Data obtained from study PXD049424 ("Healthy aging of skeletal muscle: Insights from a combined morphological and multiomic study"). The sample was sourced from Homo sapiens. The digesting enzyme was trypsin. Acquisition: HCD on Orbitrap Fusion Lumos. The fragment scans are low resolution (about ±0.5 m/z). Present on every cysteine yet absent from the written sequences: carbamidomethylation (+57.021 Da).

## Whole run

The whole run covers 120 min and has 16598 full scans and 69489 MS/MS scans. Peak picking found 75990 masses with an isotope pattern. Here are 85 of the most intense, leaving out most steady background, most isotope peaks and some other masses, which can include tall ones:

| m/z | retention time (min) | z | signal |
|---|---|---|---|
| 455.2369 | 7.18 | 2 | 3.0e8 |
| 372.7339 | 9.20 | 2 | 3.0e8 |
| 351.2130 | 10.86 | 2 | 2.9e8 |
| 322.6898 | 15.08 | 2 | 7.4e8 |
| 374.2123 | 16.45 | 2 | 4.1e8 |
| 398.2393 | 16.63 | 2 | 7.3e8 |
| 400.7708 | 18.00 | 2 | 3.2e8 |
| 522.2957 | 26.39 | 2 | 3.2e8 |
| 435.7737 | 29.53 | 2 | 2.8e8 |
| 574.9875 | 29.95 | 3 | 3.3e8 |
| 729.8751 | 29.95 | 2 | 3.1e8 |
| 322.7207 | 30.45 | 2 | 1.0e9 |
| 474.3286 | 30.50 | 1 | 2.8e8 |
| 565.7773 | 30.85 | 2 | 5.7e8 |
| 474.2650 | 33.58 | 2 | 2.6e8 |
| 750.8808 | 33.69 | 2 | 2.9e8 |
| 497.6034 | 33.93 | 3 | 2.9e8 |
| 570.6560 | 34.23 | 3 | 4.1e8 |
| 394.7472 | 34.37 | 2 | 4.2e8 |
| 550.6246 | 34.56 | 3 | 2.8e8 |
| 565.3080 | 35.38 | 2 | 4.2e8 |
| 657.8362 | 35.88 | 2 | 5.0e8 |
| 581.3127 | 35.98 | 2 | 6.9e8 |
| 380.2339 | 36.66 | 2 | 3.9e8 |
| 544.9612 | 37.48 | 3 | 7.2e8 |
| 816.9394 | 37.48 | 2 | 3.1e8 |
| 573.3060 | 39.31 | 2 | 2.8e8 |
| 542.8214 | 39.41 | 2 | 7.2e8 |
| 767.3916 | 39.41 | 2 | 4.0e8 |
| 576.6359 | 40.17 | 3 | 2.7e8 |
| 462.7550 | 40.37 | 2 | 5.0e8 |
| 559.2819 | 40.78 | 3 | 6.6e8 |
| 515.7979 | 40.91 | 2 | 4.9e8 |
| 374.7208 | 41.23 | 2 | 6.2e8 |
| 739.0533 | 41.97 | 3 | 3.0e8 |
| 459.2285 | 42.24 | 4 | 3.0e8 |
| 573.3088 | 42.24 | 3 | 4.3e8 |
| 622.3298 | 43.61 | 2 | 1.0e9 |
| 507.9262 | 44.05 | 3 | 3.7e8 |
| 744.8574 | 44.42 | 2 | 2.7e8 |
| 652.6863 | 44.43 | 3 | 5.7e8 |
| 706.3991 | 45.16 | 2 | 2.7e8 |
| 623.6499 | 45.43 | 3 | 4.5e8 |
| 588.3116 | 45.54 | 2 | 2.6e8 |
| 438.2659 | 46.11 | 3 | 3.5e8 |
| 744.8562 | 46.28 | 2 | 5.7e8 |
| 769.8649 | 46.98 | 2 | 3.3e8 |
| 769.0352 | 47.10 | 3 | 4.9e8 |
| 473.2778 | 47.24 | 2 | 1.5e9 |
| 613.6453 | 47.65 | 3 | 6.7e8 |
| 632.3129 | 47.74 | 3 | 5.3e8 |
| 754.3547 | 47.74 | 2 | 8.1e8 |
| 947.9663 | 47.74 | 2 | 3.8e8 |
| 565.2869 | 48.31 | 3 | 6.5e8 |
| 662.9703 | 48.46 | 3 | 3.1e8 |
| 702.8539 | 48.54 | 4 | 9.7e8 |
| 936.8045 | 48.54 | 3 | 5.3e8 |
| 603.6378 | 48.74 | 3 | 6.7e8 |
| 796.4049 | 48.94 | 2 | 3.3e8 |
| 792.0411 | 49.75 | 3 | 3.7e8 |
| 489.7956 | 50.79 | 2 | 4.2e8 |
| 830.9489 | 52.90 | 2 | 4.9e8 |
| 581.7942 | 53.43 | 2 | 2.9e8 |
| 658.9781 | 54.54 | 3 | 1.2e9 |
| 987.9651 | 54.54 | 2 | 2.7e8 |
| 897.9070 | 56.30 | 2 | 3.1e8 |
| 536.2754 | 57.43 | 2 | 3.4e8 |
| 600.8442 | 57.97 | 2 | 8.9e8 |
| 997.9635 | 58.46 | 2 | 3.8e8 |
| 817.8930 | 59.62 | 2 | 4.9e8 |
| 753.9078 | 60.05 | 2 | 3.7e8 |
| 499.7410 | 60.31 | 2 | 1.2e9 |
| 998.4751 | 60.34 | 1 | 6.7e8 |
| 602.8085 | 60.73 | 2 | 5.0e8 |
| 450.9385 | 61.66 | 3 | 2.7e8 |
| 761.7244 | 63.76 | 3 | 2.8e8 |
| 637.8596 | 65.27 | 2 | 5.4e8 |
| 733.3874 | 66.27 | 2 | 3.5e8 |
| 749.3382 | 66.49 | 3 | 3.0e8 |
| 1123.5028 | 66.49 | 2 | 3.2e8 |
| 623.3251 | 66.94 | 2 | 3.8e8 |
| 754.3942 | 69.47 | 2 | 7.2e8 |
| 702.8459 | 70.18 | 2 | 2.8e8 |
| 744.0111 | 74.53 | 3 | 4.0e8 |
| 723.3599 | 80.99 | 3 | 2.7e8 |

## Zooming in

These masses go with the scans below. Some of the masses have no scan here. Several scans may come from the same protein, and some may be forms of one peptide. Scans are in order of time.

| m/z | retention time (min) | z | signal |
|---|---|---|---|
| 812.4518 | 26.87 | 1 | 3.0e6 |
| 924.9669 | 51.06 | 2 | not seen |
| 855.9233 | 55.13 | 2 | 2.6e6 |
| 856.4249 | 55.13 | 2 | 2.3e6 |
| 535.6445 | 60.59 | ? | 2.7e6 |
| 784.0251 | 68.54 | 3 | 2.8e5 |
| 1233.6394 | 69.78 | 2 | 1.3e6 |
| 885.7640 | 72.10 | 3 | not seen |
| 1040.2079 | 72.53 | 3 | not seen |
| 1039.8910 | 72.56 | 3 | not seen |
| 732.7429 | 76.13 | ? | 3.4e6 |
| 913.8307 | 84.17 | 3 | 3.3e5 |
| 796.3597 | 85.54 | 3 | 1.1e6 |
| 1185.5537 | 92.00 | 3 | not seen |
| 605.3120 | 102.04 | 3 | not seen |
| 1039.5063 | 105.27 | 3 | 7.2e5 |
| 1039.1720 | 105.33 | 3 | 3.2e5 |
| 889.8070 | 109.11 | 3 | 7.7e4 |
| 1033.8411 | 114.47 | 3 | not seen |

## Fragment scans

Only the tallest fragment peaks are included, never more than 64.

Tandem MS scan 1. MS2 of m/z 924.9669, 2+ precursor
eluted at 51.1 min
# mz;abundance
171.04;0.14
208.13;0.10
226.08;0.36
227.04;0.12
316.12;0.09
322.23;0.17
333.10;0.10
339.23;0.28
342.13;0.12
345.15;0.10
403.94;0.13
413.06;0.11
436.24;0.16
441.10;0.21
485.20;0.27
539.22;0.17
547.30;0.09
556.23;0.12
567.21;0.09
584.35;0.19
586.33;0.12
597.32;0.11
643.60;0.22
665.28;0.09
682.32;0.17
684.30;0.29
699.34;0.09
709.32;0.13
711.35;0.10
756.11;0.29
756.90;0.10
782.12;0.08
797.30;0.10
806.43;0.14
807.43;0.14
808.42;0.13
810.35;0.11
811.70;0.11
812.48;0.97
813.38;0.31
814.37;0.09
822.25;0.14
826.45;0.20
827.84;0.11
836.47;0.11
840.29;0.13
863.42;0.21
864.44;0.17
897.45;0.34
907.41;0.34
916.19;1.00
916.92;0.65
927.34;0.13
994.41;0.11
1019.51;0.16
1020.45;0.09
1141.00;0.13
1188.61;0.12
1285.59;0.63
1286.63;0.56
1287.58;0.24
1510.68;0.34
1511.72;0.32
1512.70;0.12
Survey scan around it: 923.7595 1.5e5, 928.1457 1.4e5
Sequence: QPLPQPTCDPEQLGLR (prob. 0.99)
Peak labels: 208.13 = b2-H2O | 226.08 = b2 | 322.23 = b3-NH3 | 339.23 = b3 | 345.15 = y3 | 436.24 = b4 | 547.30 = b5-NH3 | 586.33 = y5 | 756.11 = y13^2 | 812.48 = y7 | 813.38 = y7 M+1 | 916.19 = prec-H2O^2 | 916.92 = prec-NH3^2 | 927.34 = y8 | 1019.51 = b9-H2O | 1188.61 = y10 | 1285.59 = y11 | 1286.63 = y11 M+1 | 1510.68 = y13 | 1511.72 = y13 M+1

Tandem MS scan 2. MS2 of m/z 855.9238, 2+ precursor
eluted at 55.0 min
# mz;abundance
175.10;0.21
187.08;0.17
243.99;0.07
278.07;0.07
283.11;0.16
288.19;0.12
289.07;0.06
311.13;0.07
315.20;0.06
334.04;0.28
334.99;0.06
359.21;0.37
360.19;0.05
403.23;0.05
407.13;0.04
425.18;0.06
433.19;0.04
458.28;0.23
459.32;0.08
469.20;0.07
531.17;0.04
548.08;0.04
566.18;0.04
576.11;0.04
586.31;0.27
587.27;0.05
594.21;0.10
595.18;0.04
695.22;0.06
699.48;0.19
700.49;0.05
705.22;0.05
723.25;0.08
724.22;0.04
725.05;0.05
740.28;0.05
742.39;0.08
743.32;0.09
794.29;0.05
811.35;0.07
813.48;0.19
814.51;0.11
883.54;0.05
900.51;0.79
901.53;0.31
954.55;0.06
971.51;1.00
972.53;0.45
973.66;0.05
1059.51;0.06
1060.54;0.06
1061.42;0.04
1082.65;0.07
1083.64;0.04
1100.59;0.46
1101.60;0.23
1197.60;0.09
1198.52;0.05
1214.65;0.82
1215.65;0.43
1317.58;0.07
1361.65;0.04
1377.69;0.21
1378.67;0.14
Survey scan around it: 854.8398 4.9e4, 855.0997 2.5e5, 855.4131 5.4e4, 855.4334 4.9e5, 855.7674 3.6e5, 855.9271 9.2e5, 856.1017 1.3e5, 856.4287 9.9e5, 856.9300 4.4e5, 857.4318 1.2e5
Sequence: GEFYNEASNLQVAIR (prob. 0.99)
Peak labels: 175.10 = y1 | 187.08 = b2 | 288.19 = y2 | 334.04 = b3 | 359.21 = y3 | 360.19 = y3 M+1 | 458.28 = y4 | 459.32 = y4 M+1 | 469.20 = a4 | 586.31 = y5 | 587.27 = y5 M+1 | 594.21 = b5-NH3 | 595.18 = b5-NH3 M+1 | 699.48 = y6 | 700.49 = y6 M+1 | 723.25 = b6-NH3 | 724.22 = b6-NH3 M+1 | 740.28 = b6 | 794.29 = b7-NH3 | 811.35 = b7 | 813.48 = y7 | 814.51 = y7 M+1 | 883.54 = y8-NH3 | 900.51 = y8 | 901.53 = y8 M+1 | 954.55 = y9-NH3 | 971.51 = y9 | 972.53 = y9 M+1 | 1082.65 = y10-H2O | 1100.59 = y10 | 1101.60 = y10 M+1 | 1197.60 = y11-NH3 | 1198.52 = y11-NH3 M+1 | 1214.65 = y11 | 1215.65 = y11 M+1 | 1377.69 = y12 | 1378.67 = y12 M+1

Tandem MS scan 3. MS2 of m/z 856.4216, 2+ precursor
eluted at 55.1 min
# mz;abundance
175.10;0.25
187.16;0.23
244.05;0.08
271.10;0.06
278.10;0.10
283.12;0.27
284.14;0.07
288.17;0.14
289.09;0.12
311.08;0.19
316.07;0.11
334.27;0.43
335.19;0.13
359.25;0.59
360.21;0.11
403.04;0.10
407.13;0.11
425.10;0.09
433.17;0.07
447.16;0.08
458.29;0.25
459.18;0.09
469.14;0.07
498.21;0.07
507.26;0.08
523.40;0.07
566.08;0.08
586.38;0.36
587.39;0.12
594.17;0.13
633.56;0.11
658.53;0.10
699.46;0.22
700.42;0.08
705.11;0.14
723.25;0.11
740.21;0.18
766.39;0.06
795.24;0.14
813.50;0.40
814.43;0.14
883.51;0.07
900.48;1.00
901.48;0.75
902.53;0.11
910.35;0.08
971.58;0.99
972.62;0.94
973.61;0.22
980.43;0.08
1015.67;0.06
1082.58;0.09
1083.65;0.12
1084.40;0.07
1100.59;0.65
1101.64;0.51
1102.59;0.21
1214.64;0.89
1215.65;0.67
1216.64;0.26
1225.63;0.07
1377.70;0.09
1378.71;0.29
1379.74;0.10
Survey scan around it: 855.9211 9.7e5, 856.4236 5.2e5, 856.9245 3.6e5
Sequence: GEFYNEASN[Deamidated]LQVAIR (prob. 0.45); GEFYNEASNLQVAIR isolated at M+1 (prob. 0.25); GEFYN[Deamidated]EASNLQVAIR (prob. 0.20)
Peak labels for the first candidate: 175.10 = y1 | 187.16 = b2 | 271.10 = y2-NH3 | 288.17 = y2 | 316.07 = b3-H2O | 334.27 = b3 | 359.25 = y3 | 360.21 = y3 M+1 | 458.29 = y4 | 459.18 = y4 M+1 | 469.14 = a4 | 586.38 = y5 | 587.39 = y5 M+1 | 594.17 = b5-NH3 | 699.46 = y6 | 700.42 = y6 M+1 | 723.25 = b6-NH3 | 740.21 = b6 | 883.51 = y8-H2O | 901.48 = y8 | 902.53 = y8 M+1 | 1083.65 = y10-H2O | 1101.64 = y10 | 1102.59 = y10 M+1 | 1215.65 = y11 | 1216.64 = y11 M+1 | 1378.71 = y12 | 1379.74 = y12 M+1

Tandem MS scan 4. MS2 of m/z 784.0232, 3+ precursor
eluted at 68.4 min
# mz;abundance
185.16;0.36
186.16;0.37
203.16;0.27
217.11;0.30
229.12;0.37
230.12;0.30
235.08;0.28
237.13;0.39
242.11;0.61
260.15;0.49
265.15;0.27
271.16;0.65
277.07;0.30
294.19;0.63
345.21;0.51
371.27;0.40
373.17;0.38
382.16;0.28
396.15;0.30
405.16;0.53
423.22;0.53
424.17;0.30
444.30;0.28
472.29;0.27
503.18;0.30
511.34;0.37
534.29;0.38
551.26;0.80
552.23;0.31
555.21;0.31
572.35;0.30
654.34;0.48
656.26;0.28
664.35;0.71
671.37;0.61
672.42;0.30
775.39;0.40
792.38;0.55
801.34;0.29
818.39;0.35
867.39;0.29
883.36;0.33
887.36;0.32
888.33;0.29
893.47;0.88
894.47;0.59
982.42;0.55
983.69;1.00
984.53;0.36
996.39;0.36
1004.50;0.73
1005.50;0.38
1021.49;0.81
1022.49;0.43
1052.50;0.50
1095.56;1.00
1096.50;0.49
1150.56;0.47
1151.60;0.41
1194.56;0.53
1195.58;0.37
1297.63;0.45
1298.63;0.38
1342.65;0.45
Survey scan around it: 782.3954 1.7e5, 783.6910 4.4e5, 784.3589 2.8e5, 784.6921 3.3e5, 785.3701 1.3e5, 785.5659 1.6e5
Sequence: AGGANSNVFSM[Oxidation]FEQ[Deamidated]TQIQEFK (prob. 0.40); AGGANSNVFSM[Oxidation]FEQTQIQEFK isolated at M+1 (prob. 0.30); AGGANSNVFSM[Oxidation]FEQTQ[Deamidated]IQEFK (prob. 0.15)
Peak labels for the first candidate: 186.16 = b3 | 294.19 = y2 | 371.27 = b5 | 423.22 = y3 | 444.30 = b10-H2O^2 | 551.26 = y4 | 552.23 = y4 M+1 | 572.35 = b7 | 656.26 = b13-H2O^2 or b13-NH3^2 | 664.35 = y5 | 671.37 = b8 | 672.42 = b8 M+1 | 792.38 = y6 | 801.34 = b9-NH3 | 818.39 = b9 | 893.47 = y7 | 894.47 = y7 M+1 | 1022.49 = y8 | 1052.50 = b11 | 1151.60 = y9

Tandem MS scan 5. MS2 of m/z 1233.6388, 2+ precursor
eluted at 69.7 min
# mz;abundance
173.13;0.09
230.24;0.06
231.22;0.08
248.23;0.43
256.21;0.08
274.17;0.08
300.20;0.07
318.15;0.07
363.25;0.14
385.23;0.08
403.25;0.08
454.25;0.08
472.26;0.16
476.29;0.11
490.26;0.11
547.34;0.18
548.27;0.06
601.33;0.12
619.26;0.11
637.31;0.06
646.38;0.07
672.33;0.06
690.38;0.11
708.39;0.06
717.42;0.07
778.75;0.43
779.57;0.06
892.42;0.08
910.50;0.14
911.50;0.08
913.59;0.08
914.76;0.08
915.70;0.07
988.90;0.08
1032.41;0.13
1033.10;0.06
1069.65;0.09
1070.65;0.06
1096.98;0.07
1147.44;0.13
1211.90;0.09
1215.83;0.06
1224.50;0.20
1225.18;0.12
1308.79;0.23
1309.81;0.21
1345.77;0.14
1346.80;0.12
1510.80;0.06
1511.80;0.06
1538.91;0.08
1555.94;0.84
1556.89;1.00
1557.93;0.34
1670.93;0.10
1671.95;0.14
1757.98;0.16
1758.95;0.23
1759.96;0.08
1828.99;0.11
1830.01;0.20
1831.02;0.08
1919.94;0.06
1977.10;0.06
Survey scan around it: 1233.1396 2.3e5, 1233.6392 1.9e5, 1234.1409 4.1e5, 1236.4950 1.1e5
Sequence: none found

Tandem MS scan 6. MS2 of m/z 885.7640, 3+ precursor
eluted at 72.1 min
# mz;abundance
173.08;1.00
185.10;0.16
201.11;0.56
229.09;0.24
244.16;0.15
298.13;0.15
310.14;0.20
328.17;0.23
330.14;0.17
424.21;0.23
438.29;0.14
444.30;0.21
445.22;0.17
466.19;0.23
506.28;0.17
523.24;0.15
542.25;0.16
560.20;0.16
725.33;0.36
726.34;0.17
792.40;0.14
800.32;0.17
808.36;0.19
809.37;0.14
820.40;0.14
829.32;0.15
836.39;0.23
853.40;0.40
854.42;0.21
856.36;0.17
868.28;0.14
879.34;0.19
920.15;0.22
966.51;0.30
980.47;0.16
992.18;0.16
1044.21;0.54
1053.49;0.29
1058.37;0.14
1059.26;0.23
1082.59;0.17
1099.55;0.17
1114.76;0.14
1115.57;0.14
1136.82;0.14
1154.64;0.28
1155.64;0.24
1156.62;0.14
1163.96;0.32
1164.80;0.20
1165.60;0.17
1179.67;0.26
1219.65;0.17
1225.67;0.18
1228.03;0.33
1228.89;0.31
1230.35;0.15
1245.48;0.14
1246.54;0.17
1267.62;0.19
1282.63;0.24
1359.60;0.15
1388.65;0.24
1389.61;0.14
Sequence: SLEDDISLAHSVYATSLQSDVNYK (prob. 0.99)
Peak labels: 173.08 = a2 | 201.11 = b2 | 310.14 = y2 | 330.14 = b3 | 424.21 = y3 | 506.28 = y4-NH3 | 523.24 = y4 | 542.25 = b5-H2O | 560.20 = b5 | 725.33 = y6 | 726.34 = y6 M+1 | 836.39 = y7-NH3 or b16-H2O^2 | 853.40 = y7 | 854.42 = y7 M+1 | 856.36 = y15^2 or b8-NH3 | 966.51 = y8 | 992.18 = y18^2 | 1053.49 = y9 | 1154.64 = y10 | 1155.64 = y10 M+1 | 1163.96 = y21^2 | 1225.67 = y11 | 1228.03 = y22^2 | 1267.62 = b12 | 1388.65 = y12 | 1389.61 = y12 M+1

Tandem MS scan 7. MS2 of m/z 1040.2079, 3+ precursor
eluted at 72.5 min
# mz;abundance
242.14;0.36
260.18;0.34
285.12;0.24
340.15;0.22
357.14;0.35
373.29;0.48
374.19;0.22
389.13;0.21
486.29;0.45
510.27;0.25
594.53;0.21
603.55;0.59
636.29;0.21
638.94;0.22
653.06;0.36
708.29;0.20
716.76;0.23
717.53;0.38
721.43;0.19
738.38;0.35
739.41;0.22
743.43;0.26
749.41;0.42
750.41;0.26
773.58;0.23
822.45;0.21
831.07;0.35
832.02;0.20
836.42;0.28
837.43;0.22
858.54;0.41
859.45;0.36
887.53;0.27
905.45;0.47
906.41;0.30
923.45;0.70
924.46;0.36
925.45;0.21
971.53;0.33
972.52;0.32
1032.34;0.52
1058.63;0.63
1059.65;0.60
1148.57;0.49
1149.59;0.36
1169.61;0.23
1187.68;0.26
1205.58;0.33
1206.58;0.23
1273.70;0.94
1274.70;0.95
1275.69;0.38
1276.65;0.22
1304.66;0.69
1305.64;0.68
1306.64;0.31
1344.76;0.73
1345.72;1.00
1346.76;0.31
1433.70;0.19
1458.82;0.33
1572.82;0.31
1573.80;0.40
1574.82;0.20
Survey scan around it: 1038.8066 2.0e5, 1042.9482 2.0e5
Sequence: LQEQHLSSPQGVQLDIASQ[Deamidated]SLDQEILLK (prob. 0.75); LQEQHLSSPQGVQLDIASQSLDQ[Deamidated]EILLK (prob. 0.05)
Peak labels for the first candidate: 242.14 = b2 | 260.18 = y2 | 373.29 = y3 | 486.29 = y4 | 594.53 = y10^2 or b11-H2O^2 | 603.55 = b11^2 | 636.29 = b5 | 653.06 = b12^2 | 716.76 = b13^2 | 721.43 = a6 | 743.43 = y6 | 749.41 = b6 | 750.41 = b6 M+1 | 773.58 = b14^2 | 831.07 = b15^2 | 836.42 = b7 | 858.54 = y7 | 887.53 = b16^2 | 905.45 = b8-H2O | 923.45 = b8 | 924.46 = b8 M+1 | 971.53 = y8 | 1058.63 = y9 | 1148.57 = b10 | 1149.59 = b10 M+1 | 1169.61 = y10-H2O | 1187.68 = y10 | 1205.58 = b11 | 1206.58 = b11 M+1 | 1274.70 = y11 | 1275.69 = y11 M+1 | 1304.66 = b12 | 1305.64 = b12 M+1 | 1345.72 = y12 | 1346.76 = y12 M+1 | 1458.82 = y13 | 1573.80 = y14 | 1574.82 = y14 M+1

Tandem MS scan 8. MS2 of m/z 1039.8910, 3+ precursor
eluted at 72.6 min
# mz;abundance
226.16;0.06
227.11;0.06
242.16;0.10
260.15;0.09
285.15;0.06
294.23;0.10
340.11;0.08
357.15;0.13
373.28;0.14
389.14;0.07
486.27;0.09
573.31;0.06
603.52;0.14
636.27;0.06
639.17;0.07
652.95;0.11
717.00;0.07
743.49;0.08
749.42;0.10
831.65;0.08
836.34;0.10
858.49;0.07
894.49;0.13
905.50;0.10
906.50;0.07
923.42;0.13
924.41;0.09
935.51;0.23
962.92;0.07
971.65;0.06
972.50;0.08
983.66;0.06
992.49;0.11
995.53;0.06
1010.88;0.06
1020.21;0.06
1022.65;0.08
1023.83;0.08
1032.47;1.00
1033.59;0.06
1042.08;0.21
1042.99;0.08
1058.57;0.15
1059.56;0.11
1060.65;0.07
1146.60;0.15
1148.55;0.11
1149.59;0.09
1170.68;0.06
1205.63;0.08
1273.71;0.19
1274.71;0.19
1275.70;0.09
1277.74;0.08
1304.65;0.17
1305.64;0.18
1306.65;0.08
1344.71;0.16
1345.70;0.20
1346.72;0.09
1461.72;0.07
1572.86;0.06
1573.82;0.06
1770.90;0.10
Sequence: LQEQHLSSPQGVQLDIASQSLDQEILLK (prob. 0.99)
Peak labels: 242.16 = b2 | 260.15 = y2 | 373.28 = y3 | 486.27 = y4 | 603.52 = b11^2 | 636.27 = b5 | 652.95 = b12^2 | 717.00 = b13^2 | 743.49 = y6 | 749.42 = b6 | 836.34 = b7 | 858.49 = y7 | 905.50 = b8-H2O | 923.42 = b8 | 924.41 = b8 M+1 | 971.65 = y8 | 992.49 = a9 | 1058.57 = y9 | 1059.56 = y9 M+1 | 1148.55 = b10 | 1149.59 = b10 M+1 | 1205.63 = b11 | 1273.71 = y11 | 1274.71 = y11 M+1 | 1304.65 = b12 | 1344.71 = y12 | 1572.86 = y14 | 1573.82 = y14 M+1

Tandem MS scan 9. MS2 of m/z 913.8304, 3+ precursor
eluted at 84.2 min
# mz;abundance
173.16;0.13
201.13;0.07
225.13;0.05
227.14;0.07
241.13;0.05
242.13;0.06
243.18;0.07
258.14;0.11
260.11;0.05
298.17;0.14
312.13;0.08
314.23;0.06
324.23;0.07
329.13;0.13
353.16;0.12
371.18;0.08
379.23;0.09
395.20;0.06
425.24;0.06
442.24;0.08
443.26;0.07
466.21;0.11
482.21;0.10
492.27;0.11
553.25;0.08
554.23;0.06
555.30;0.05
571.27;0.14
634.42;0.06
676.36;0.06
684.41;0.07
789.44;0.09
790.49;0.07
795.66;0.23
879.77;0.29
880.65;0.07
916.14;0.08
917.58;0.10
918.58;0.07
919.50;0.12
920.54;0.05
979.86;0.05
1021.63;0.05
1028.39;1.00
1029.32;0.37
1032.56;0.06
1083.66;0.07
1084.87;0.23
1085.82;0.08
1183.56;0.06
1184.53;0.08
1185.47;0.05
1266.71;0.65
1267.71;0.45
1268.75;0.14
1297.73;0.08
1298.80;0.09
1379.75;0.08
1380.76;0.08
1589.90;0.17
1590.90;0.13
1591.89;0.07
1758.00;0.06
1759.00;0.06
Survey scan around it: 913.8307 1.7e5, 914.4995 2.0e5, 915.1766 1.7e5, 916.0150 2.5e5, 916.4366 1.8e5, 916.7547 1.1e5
Sequence: no confident match

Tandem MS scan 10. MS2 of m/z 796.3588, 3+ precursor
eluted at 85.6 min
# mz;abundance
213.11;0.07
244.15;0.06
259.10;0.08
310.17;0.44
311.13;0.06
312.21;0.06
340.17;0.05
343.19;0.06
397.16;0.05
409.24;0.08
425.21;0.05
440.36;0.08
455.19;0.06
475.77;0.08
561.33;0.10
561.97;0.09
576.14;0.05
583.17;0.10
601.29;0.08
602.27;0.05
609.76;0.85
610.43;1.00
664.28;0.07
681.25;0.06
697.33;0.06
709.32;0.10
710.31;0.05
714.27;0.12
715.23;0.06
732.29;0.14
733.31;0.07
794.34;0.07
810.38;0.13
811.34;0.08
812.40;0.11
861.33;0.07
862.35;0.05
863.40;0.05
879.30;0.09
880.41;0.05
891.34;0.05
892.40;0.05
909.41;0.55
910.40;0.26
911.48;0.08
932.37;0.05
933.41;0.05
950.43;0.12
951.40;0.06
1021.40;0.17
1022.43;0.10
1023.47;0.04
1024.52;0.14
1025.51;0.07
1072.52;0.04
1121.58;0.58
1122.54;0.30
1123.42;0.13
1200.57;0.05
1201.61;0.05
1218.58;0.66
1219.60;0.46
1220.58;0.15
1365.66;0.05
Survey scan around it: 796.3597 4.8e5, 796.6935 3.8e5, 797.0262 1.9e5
Sequence: EEVDQMFAAFPPDVTGNLDYK isolated at M+1 (prob. 0.75); EEVDQMFAAFPPDVTGN[Deamidated]LDYK (prob. 0.05)
Peak labels for the first candidate: 213.11 = y3^2 | 259.10 = b2 | 310.17 = y2 | 340.17 = b3-H2O | 425.21 = y3 | 440.36 = b7^2 | 561.33 = y10^2 | 583.17 = b5-H2O | 609.76 = y11^2 | 709.32 = y6 | 710.31 = y6 M+1 | 714.27 = b6-H2O | 732.29 = b6 | 733.31 = b6 M+1 | 810.38 = y7 | 811.34 = y7 M+1 | 861.33 = b7-H2O | 879.30 = b7 | 880.41 = b7 M+1 | 892.40 = y8-NH3 | 909.41 = y8 | 910.40 = y8 M+1 | 932.37 = b8-H2O | 950.43 = b8 | 951.40 = b8 M+1 | 1021.40 = b9 | 1022.43 = b9 M+1 | 1024.52 = y9 | 1025.51 = y9 M+1 | 1121.58 = y10 | 1122.54 = y10 M+1 | 1200.57 = y11-H2O | 1218.58 = y11 | 1219.60 = y11 M+1 | 1365.66 = y12

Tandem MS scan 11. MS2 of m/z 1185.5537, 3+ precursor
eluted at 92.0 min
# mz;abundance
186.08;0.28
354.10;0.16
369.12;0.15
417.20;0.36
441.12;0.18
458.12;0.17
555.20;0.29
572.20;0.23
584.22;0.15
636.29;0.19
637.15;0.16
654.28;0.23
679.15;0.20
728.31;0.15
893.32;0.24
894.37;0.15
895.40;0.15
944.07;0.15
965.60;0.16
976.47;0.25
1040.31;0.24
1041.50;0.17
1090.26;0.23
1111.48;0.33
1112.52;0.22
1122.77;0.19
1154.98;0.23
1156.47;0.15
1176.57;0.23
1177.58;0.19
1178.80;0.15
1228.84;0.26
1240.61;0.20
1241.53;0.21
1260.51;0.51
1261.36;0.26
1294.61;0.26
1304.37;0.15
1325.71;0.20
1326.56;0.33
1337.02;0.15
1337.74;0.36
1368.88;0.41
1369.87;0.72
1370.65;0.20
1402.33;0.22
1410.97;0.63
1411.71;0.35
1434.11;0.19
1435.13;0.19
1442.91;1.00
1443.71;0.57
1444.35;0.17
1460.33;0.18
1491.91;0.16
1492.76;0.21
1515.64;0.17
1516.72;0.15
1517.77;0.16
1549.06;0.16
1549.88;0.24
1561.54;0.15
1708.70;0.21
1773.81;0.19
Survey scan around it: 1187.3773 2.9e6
Sequence: AGGANSNVFSMFEQTQIQEFKEAFTIM[Oxidation]DQNR (prob. 0.90)
Peak labels: 186.08 = b3 | 354.10 = b5-NH3 | 417.20 = y3 | 441.12 = b6-NH3 | 458.12 = b6 | 555.20 = b7-NH3 | 572.20 = b7 | 654.28 = b8-NH3 | 679.15 = y5 | 893.32 = y7 | 894.37 = y7 M+1 | 1040.31 = y8 | 1041.50 = y8 M+1 | 1111.48 = y9 | 1112.52 = y9 M+1 | 1240.61 = y10 | 1260.51 = y20^2 | 1294.61 = b13-H2O | 1325.71 = y21^2 | 1368.88 = y22^2 | 1442.91 = y23^2 | 1515.64 = y12 | 1516.72 = y12 M+1 | 1549.06 = y25^2

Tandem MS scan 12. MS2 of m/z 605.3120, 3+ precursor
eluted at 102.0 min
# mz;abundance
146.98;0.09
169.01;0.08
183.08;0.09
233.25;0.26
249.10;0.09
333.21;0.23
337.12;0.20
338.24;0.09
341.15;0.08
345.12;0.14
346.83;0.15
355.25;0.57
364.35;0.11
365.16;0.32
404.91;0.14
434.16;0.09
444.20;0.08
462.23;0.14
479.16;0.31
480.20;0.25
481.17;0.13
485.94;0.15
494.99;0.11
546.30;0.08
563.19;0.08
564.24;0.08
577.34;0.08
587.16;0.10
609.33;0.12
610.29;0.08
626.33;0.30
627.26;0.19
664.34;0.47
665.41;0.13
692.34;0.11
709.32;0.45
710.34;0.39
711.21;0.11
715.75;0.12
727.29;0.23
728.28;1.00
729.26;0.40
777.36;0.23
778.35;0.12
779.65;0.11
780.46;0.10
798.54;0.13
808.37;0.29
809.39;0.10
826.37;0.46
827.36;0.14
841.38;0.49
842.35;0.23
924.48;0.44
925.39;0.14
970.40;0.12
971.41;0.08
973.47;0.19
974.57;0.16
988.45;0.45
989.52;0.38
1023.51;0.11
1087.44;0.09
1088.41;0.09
Sequence: PGPINFTVFLTM[Oxidation]FGEK (prob. 0.99)
Peak labels: 146.98 = y1 | 333.21 = y3 | 365.16 = b4 | 404.91 = b8-H2O^2 | 462.23 = b5-NH3 or y4-H2O | 479.16 = b5 | 480.20 = y4 | 494.99 = y8^2 | 626.33 = b6 | 627.26 = y5 | 709.32 = b7-H2O | 727.29 = b7 | 728.28 = y6 | 729.26 = y6 M+1 | 808.37 = b8-H2O | 809.39 = b8-H2O M+1 | 826.37 = b8 | 827.36 = b8 M+1 | 841.38 = y7 | 842.35 = y7 M+1 | 970.40 = y8-H2O | 971.41 = y8-H2O M+1 | 973.47 = b9 | 988.45 = y8 | 1087.44 = y9

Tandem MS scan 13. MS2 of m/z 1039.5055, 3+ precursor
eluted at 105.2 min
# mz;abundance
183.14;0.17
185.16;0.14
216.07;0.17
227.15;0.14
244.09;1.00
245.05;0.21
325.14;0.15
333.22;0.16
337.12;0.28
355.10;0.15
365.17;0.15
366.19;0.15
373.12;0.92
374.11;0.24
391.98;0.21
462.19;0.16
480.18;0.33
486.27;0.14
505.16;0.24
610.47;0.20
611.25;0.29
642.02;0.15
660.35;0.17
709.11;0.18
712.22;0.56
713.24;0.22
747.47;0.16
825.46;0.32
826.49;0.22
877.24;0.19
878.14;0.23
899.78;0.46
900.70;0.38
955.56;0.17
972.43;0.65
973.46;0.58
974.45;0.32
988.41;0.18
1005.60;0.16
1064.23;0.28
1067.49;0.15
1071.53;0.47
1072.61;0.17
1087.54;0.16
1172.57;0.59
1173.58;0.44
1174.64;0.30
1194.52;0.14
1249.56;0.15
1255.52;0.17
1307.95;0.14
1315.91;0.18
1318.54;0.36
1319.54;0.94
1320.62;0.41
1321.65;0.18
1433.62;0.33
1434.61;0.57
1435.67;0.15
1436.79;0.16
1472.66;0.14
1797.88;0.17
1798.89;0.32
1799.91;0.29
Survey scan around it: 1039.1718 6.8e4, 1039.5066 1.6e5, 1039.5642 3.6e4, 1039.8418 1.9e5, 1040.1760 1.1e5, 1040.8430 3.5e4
Sequence: NEEIDEM[Oxidation]IKEAPGPINFTVFLTMFGEK isolated at M+1 (prob. 0.65); NEEIDEM[Oxidation]IKEAPGPIN[Deamidated]FTVFLTMFGEK (prob. 0.25)
Peak labels for the first candidate: 216.07 = a2 | 244.09 = b2 | 333.22 = y3 | 355.10 = b3-H2O | 373.12 = b3 | 374.11 = b3 M+1 | 462.19 = y4-H2O | 480.18 = y4 | 486.27 = b4 | 611.25 = y5 | 712.22 = y6 | 825.46 = y7 | 877.24 = b7 | 899.78 = y16^2 | 972.43 = y8 | 1071.53 = y9 | 1172.57 = y10 | 1173.58 = y10 M+1 | 1249.56 = y22-NH3^2 or y22-H2O^2 | 1315.91 = y23^2 | 1318.54 = b11 | 1319.54 = y11 | 1320.62 = y11 M+1 | 1433.62 = y12 | 1436.79 = y25^2 | 1472.66 = b13 | 1797.88 = y16

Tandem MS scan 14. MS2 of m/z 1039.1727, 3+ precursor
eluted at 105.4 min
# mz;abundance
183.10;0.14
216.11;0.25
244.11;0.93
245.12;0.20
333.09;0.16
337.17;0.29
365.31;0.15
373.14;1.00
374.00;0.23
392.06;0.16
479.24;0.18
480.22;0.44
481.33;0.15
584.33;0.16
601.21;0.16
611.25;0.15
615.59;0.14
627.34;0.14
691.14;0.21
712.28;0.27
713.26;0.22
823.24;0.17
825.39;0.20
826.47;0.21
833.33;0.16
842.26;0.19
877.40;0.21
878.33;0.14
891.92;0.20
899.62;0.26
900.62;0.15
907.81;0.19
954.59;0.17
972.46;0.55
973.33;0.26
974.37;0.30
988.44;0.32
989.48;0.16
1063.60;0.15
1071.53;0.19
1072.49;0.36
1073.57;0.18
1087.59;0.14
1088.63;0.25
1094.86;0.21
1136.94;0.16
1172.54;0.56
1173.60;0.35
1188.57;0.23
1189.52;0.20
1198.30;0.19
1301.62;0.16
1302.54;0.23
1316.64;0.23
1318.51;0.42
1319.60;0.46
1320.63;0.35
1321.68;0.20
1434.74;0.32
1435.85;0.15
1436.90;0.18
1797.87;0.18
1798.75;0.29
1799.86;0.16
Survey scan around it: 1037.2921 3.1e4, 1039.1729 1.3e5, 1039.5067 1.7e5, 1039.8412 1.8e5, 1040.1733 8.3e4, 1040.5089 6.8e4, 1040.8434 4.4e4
Sequence: NEEIDEM[Oxidation]IKEAPGPINFTVFLTMFGEK (prob. 0.99)
Peak labels: 216.11 = a2 | 244.11 = b2 | 333.09 = y3 | 373.14 = b3 | 374.00 = b3 M+1 | 480.22 = y4 | 481.33 = y4 M+1 | 601.21 = b5 | 611.25 = y5 | 712.28 = y6 | 825.39 = y7 | 877.40 = b7 or y23^3 | 899.62 = y16^2 | 972.46 = y8 | 1063.60 = y19^2 or b19-H2O^2 | 1071.53 = y9 | 1072.49 = b19^2 | 1172.54 = y10 | 1173.60 = y10 M+1 | 1301.62 = y11-H2O | 1302.54 = y11-NH3 | 1318.51 = b11 | 1319.60 = y11 | 1320.63 = y11 M+1 | 1436.90 = y25^2 | 1797.87 = y16

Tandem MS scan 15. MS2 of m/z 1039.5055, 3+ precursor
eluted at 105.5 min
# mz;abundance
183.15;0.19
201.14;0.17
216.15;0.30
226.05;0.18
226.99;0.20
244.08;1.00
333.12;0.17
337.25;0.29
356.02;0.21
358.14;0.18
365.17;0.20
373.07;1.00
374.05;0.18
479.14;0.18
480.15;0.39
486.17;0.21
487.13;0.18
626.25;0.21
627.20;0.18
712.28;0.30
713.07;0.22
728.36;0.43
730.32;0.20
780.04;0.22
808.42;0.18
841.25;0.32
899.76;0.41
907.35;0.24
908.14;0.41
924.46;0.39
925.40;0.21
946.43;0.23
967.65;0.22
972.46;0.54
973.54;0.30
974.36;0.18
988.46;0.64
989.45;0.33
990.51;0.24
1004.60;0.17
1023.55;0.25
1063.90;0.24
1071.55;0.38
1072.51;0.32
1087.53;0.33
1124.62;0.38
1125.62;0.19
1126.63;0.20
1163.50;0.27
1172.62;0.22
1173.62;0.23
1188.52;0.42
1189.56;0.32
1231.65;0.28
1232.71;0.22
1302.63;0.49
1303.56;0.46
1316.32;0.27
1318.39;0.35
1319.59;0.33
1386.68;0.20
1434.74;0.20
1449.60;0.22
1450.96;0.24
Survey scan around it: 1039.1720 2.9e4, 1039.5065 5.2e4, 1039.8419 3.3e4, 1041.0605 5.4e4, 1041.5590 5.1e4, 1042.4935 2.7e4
Sequence: NEEIDEMIKEAPGPINFTVFLTM[Oxidation]FGEK isolated at M+1 (prob. 0.85)
Peak labels: 216.15 = a2 | 226.05 = b2-H2O | 226.99 = b2-NH3 | 244.08 = b2 | 333.12 = y3 | 373.07 = b3 | 374.05 = b3 M+1 | 480.15 = y4 | 486.17 = b4 | 712.28 = b6-H2O | 728.36 = y6 | 730.32 = b6 | 841.25 = y7 | 907.35 = y16^2 | 946.43 = a8 | 988.46 = y8 | 989.45 = y8 M+1 | 1071.55 = y19^2 | 1087.53 = y9 | 1188.52 = y10 | 1189.56 = y10 M+1 | 1231.65 = b10 | 1232.71 = b10 M+1 | 1302.63 = b11 | 1303.56 = b11 M+1 | 1318.39 = b23^2 | 1449.60 = y12

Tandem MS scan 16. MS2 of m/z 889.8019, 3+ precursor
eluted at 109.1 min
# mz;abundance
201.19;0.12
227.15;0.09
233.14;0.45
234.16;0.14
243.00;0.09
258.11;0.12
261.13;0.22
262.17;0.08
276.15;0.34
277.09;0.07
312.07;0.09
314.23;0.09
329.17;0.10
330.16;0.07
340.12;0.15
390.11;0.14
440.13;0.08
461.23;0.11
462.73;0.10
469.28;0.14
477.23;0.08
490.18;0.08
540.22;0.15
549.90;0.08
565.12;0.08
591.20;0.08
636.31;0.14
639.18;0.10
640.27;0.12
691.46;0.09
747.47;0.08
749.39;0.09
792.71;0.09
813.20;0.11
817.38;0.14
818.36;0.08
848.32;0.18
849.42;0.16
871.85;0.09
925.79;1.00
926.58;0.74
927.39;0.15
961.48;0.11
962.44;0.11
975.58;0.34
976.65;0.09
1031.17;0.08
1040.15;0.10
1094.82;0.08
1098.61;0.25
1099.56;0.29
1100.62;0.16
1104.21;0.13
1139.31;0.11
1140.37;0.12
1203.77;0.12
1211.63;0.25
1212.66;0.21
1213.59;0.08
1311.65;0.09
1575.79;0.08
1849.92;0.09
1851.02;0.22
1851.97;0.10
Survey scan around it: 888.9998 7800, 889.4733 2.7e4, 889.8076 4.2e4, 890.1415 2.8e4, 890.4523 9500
Sequence: FIEAEQ[Deamidated]VPELEAVLHLVIASSDTR (prob. 0.50)
Peak labels: 233.14 = a2 | 258.11 = y2-H2O | 261.13 = b2 | 276.15 = y2 | 390.11 = b3 | 461.23 = b4 | 549.90 = y10^2 | 565.12 = y5 | 636.31 = y6 | 691.46 = y13^2 | 749.39 = y7 | 818.36 = b7 | 848.32 = y8 | 925.79 = y17^2 | 961.48 = y9 | 1098.61 = y10 | 1104.21 = y20^2 | 1139.31 = b21^2 | 1211.63 = y11 | 1212.66 = y11 M+1 | 1849.92 = y17

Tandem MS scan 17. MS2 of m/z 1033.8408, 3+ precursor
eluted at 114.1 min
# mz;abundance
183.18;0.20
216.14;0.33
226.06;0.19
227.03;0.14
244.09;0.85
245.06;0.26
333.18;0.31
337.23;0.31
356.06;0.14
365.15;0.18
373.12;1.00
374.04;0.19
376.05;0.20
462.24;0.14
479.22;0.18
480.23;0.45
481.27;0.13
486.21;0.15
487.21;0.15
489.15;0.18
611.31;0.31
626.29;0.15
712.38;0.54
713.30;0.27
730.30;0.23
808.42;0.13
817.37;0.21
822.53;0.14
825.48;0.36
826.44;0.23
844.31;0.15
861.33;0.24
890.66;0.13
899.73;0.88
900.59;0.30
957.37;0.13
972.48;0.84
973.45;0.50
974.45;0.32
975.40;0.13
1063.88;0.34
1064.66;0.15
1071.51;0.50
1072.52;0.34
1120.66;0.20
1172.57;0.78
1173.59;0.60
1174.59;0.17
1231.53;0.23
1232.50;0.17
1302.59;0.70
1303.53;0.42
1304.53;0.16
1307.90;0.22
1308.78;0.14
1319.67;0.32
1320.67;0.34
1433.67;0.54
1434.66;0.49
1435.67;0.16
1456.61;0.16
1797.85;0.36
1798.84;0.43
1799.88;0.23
Against scan 14, the neutral mass is about 16.00 Da lighter. Shared peaks include scan 14's y6, y7, y8, y9, y10, y11, y16 and y16^2. Shifted by that mass: scan 14's b11 to 1302.59.
Sequence: NEEIDEMIKEAPGPINFTVFLTMFGEK (prob. 0.99)
Peak labels: 216.14 = a2 | 226.06 = b2-H2O | 244.09 = b2 | 333.18 = y3 | 356.06 = b3-NH3 | 373.12 = b3 | 374.04 = b3 M+1 | 462.24 = y4-H2O | 480.23 = y4 | 481.27 = y4 M+1 | 486.21 = b4 | 487.21 = y8^2 | 611.31 = y5 | 712.38 = y6 | 730.30 = b6 | 808.42 = y7-NH3 | 822.53 = y14^2 | 825.48 = y7 | 826.44 = y7 M+1 | 844.31 = b7-NH3 | 861.33 = b7 | 890.66 = y16-H2O^2 or b16^2 | 899.73 = y16^2 | 957.37 = b8-NH3 | 972.48 = y8 | 973.45 = y8 M+1 | 1063.88 = y19^2 | 1071.51 = y9 | 1072.52 = y9 M+1 | 1172.57 = y10 | 1173.59 = y10 M+1 | 1231.53 = b10 | 1232.50 = b10 M+1 | 1302.59 = b11 | 1303.53 = b11 M+1 | 1307.90 = y23^2 | 1319.67 = y11 | 1433.67 = y12 | 1434.66 = y12 M+1 | 1456.61 = b13 | 1797.85 = y16 | 1798.84 = y16 M+1

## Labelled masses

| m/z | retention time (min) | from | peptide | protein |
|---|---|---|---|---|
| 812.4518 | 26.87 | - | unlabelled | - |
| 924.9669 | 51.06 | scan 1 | QPLPQPTCDPEQLGLR | NRAP |
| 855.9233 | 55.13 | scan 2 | GEFYNEASNLQVAIR | NDUFV1 |
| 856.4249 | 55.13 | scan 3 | GEFYNEASN[Deamidated]LQVAIR (modification uncertain) | NDUFV1 |
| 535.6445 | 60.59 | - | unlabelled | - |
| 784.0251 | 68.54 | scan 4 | AGGANSNVFSM[Oxidation]FEQ[Deamidated]TQIQEFK (modification uncertain) | MYL2 |
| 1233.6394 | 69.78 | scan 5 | unlabelled | - |
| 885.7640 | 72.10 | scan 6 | SLEDDISLAHSVYATSLQSDVNYK | NRAP |
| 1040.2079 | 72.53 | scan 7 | LQEQHLSSPQGVQLDIASQ[Deamidated]SLDQEILLK (site uncertain) | BCL2L13 |
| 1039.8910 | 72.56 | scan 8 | LQEQHLSSPQGVQLDIASQSLDQEILLK | BCL2L13 |
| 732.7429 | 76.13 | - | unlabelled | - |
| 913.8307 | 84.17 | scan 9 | unlabelled | - |
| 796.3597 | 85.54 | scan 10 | EEVDQMFAAFPPDVTGNLDYK isolated at M+1 (modification uncertain) | MYL2 |
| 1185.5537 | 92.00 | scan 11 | AGGANSNVFSMFEQTQIQEFKEAFTIM[Oxidation]DQNR | MYL2 |
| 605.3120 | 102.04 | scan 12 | PGPINFTVFLTM[Oxidation]FGEK | MYL2 (or a close relative) |
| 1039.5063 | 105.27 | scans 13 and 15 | NEEIDEMIKEAPGPINFTVFLTM[Oxidation]FGEK isolated at M+1 | MYL2 |
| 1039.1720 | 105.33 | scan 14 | NEEIDEM[Oxidation]IKEAPGPINFTVFLTMFGEK | MYL2 |
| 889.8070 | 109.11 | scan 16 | FIEAEQ[Deamidated]VPELEAVLHLVIASSDTR (uncertain) | ECPAS, if the peptide is right |
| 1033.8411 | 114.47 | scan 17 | NEEIDEMIKEAPGPINFTVFLTMFGEK | MYL2 |

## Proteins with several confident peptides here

- Scans 1 and 6: 2 peptides of Nebulin-related-anchoring protein (NRAP, Q86VF7). These scans cover residues 1081-1104 and 1626-1641 of its 1730 residues.
- Scans 4, 10, 11, 12, 13, 14, 15 and 17: 5 peptides of Myosin regulatory light chain 2, ventricular/cardiac muscle isoform (MYL2, P10916). These scans cover residues 10-40, 63-89 and 133-153 of its 166 residues. 1 of the peptides could also come from a close relative.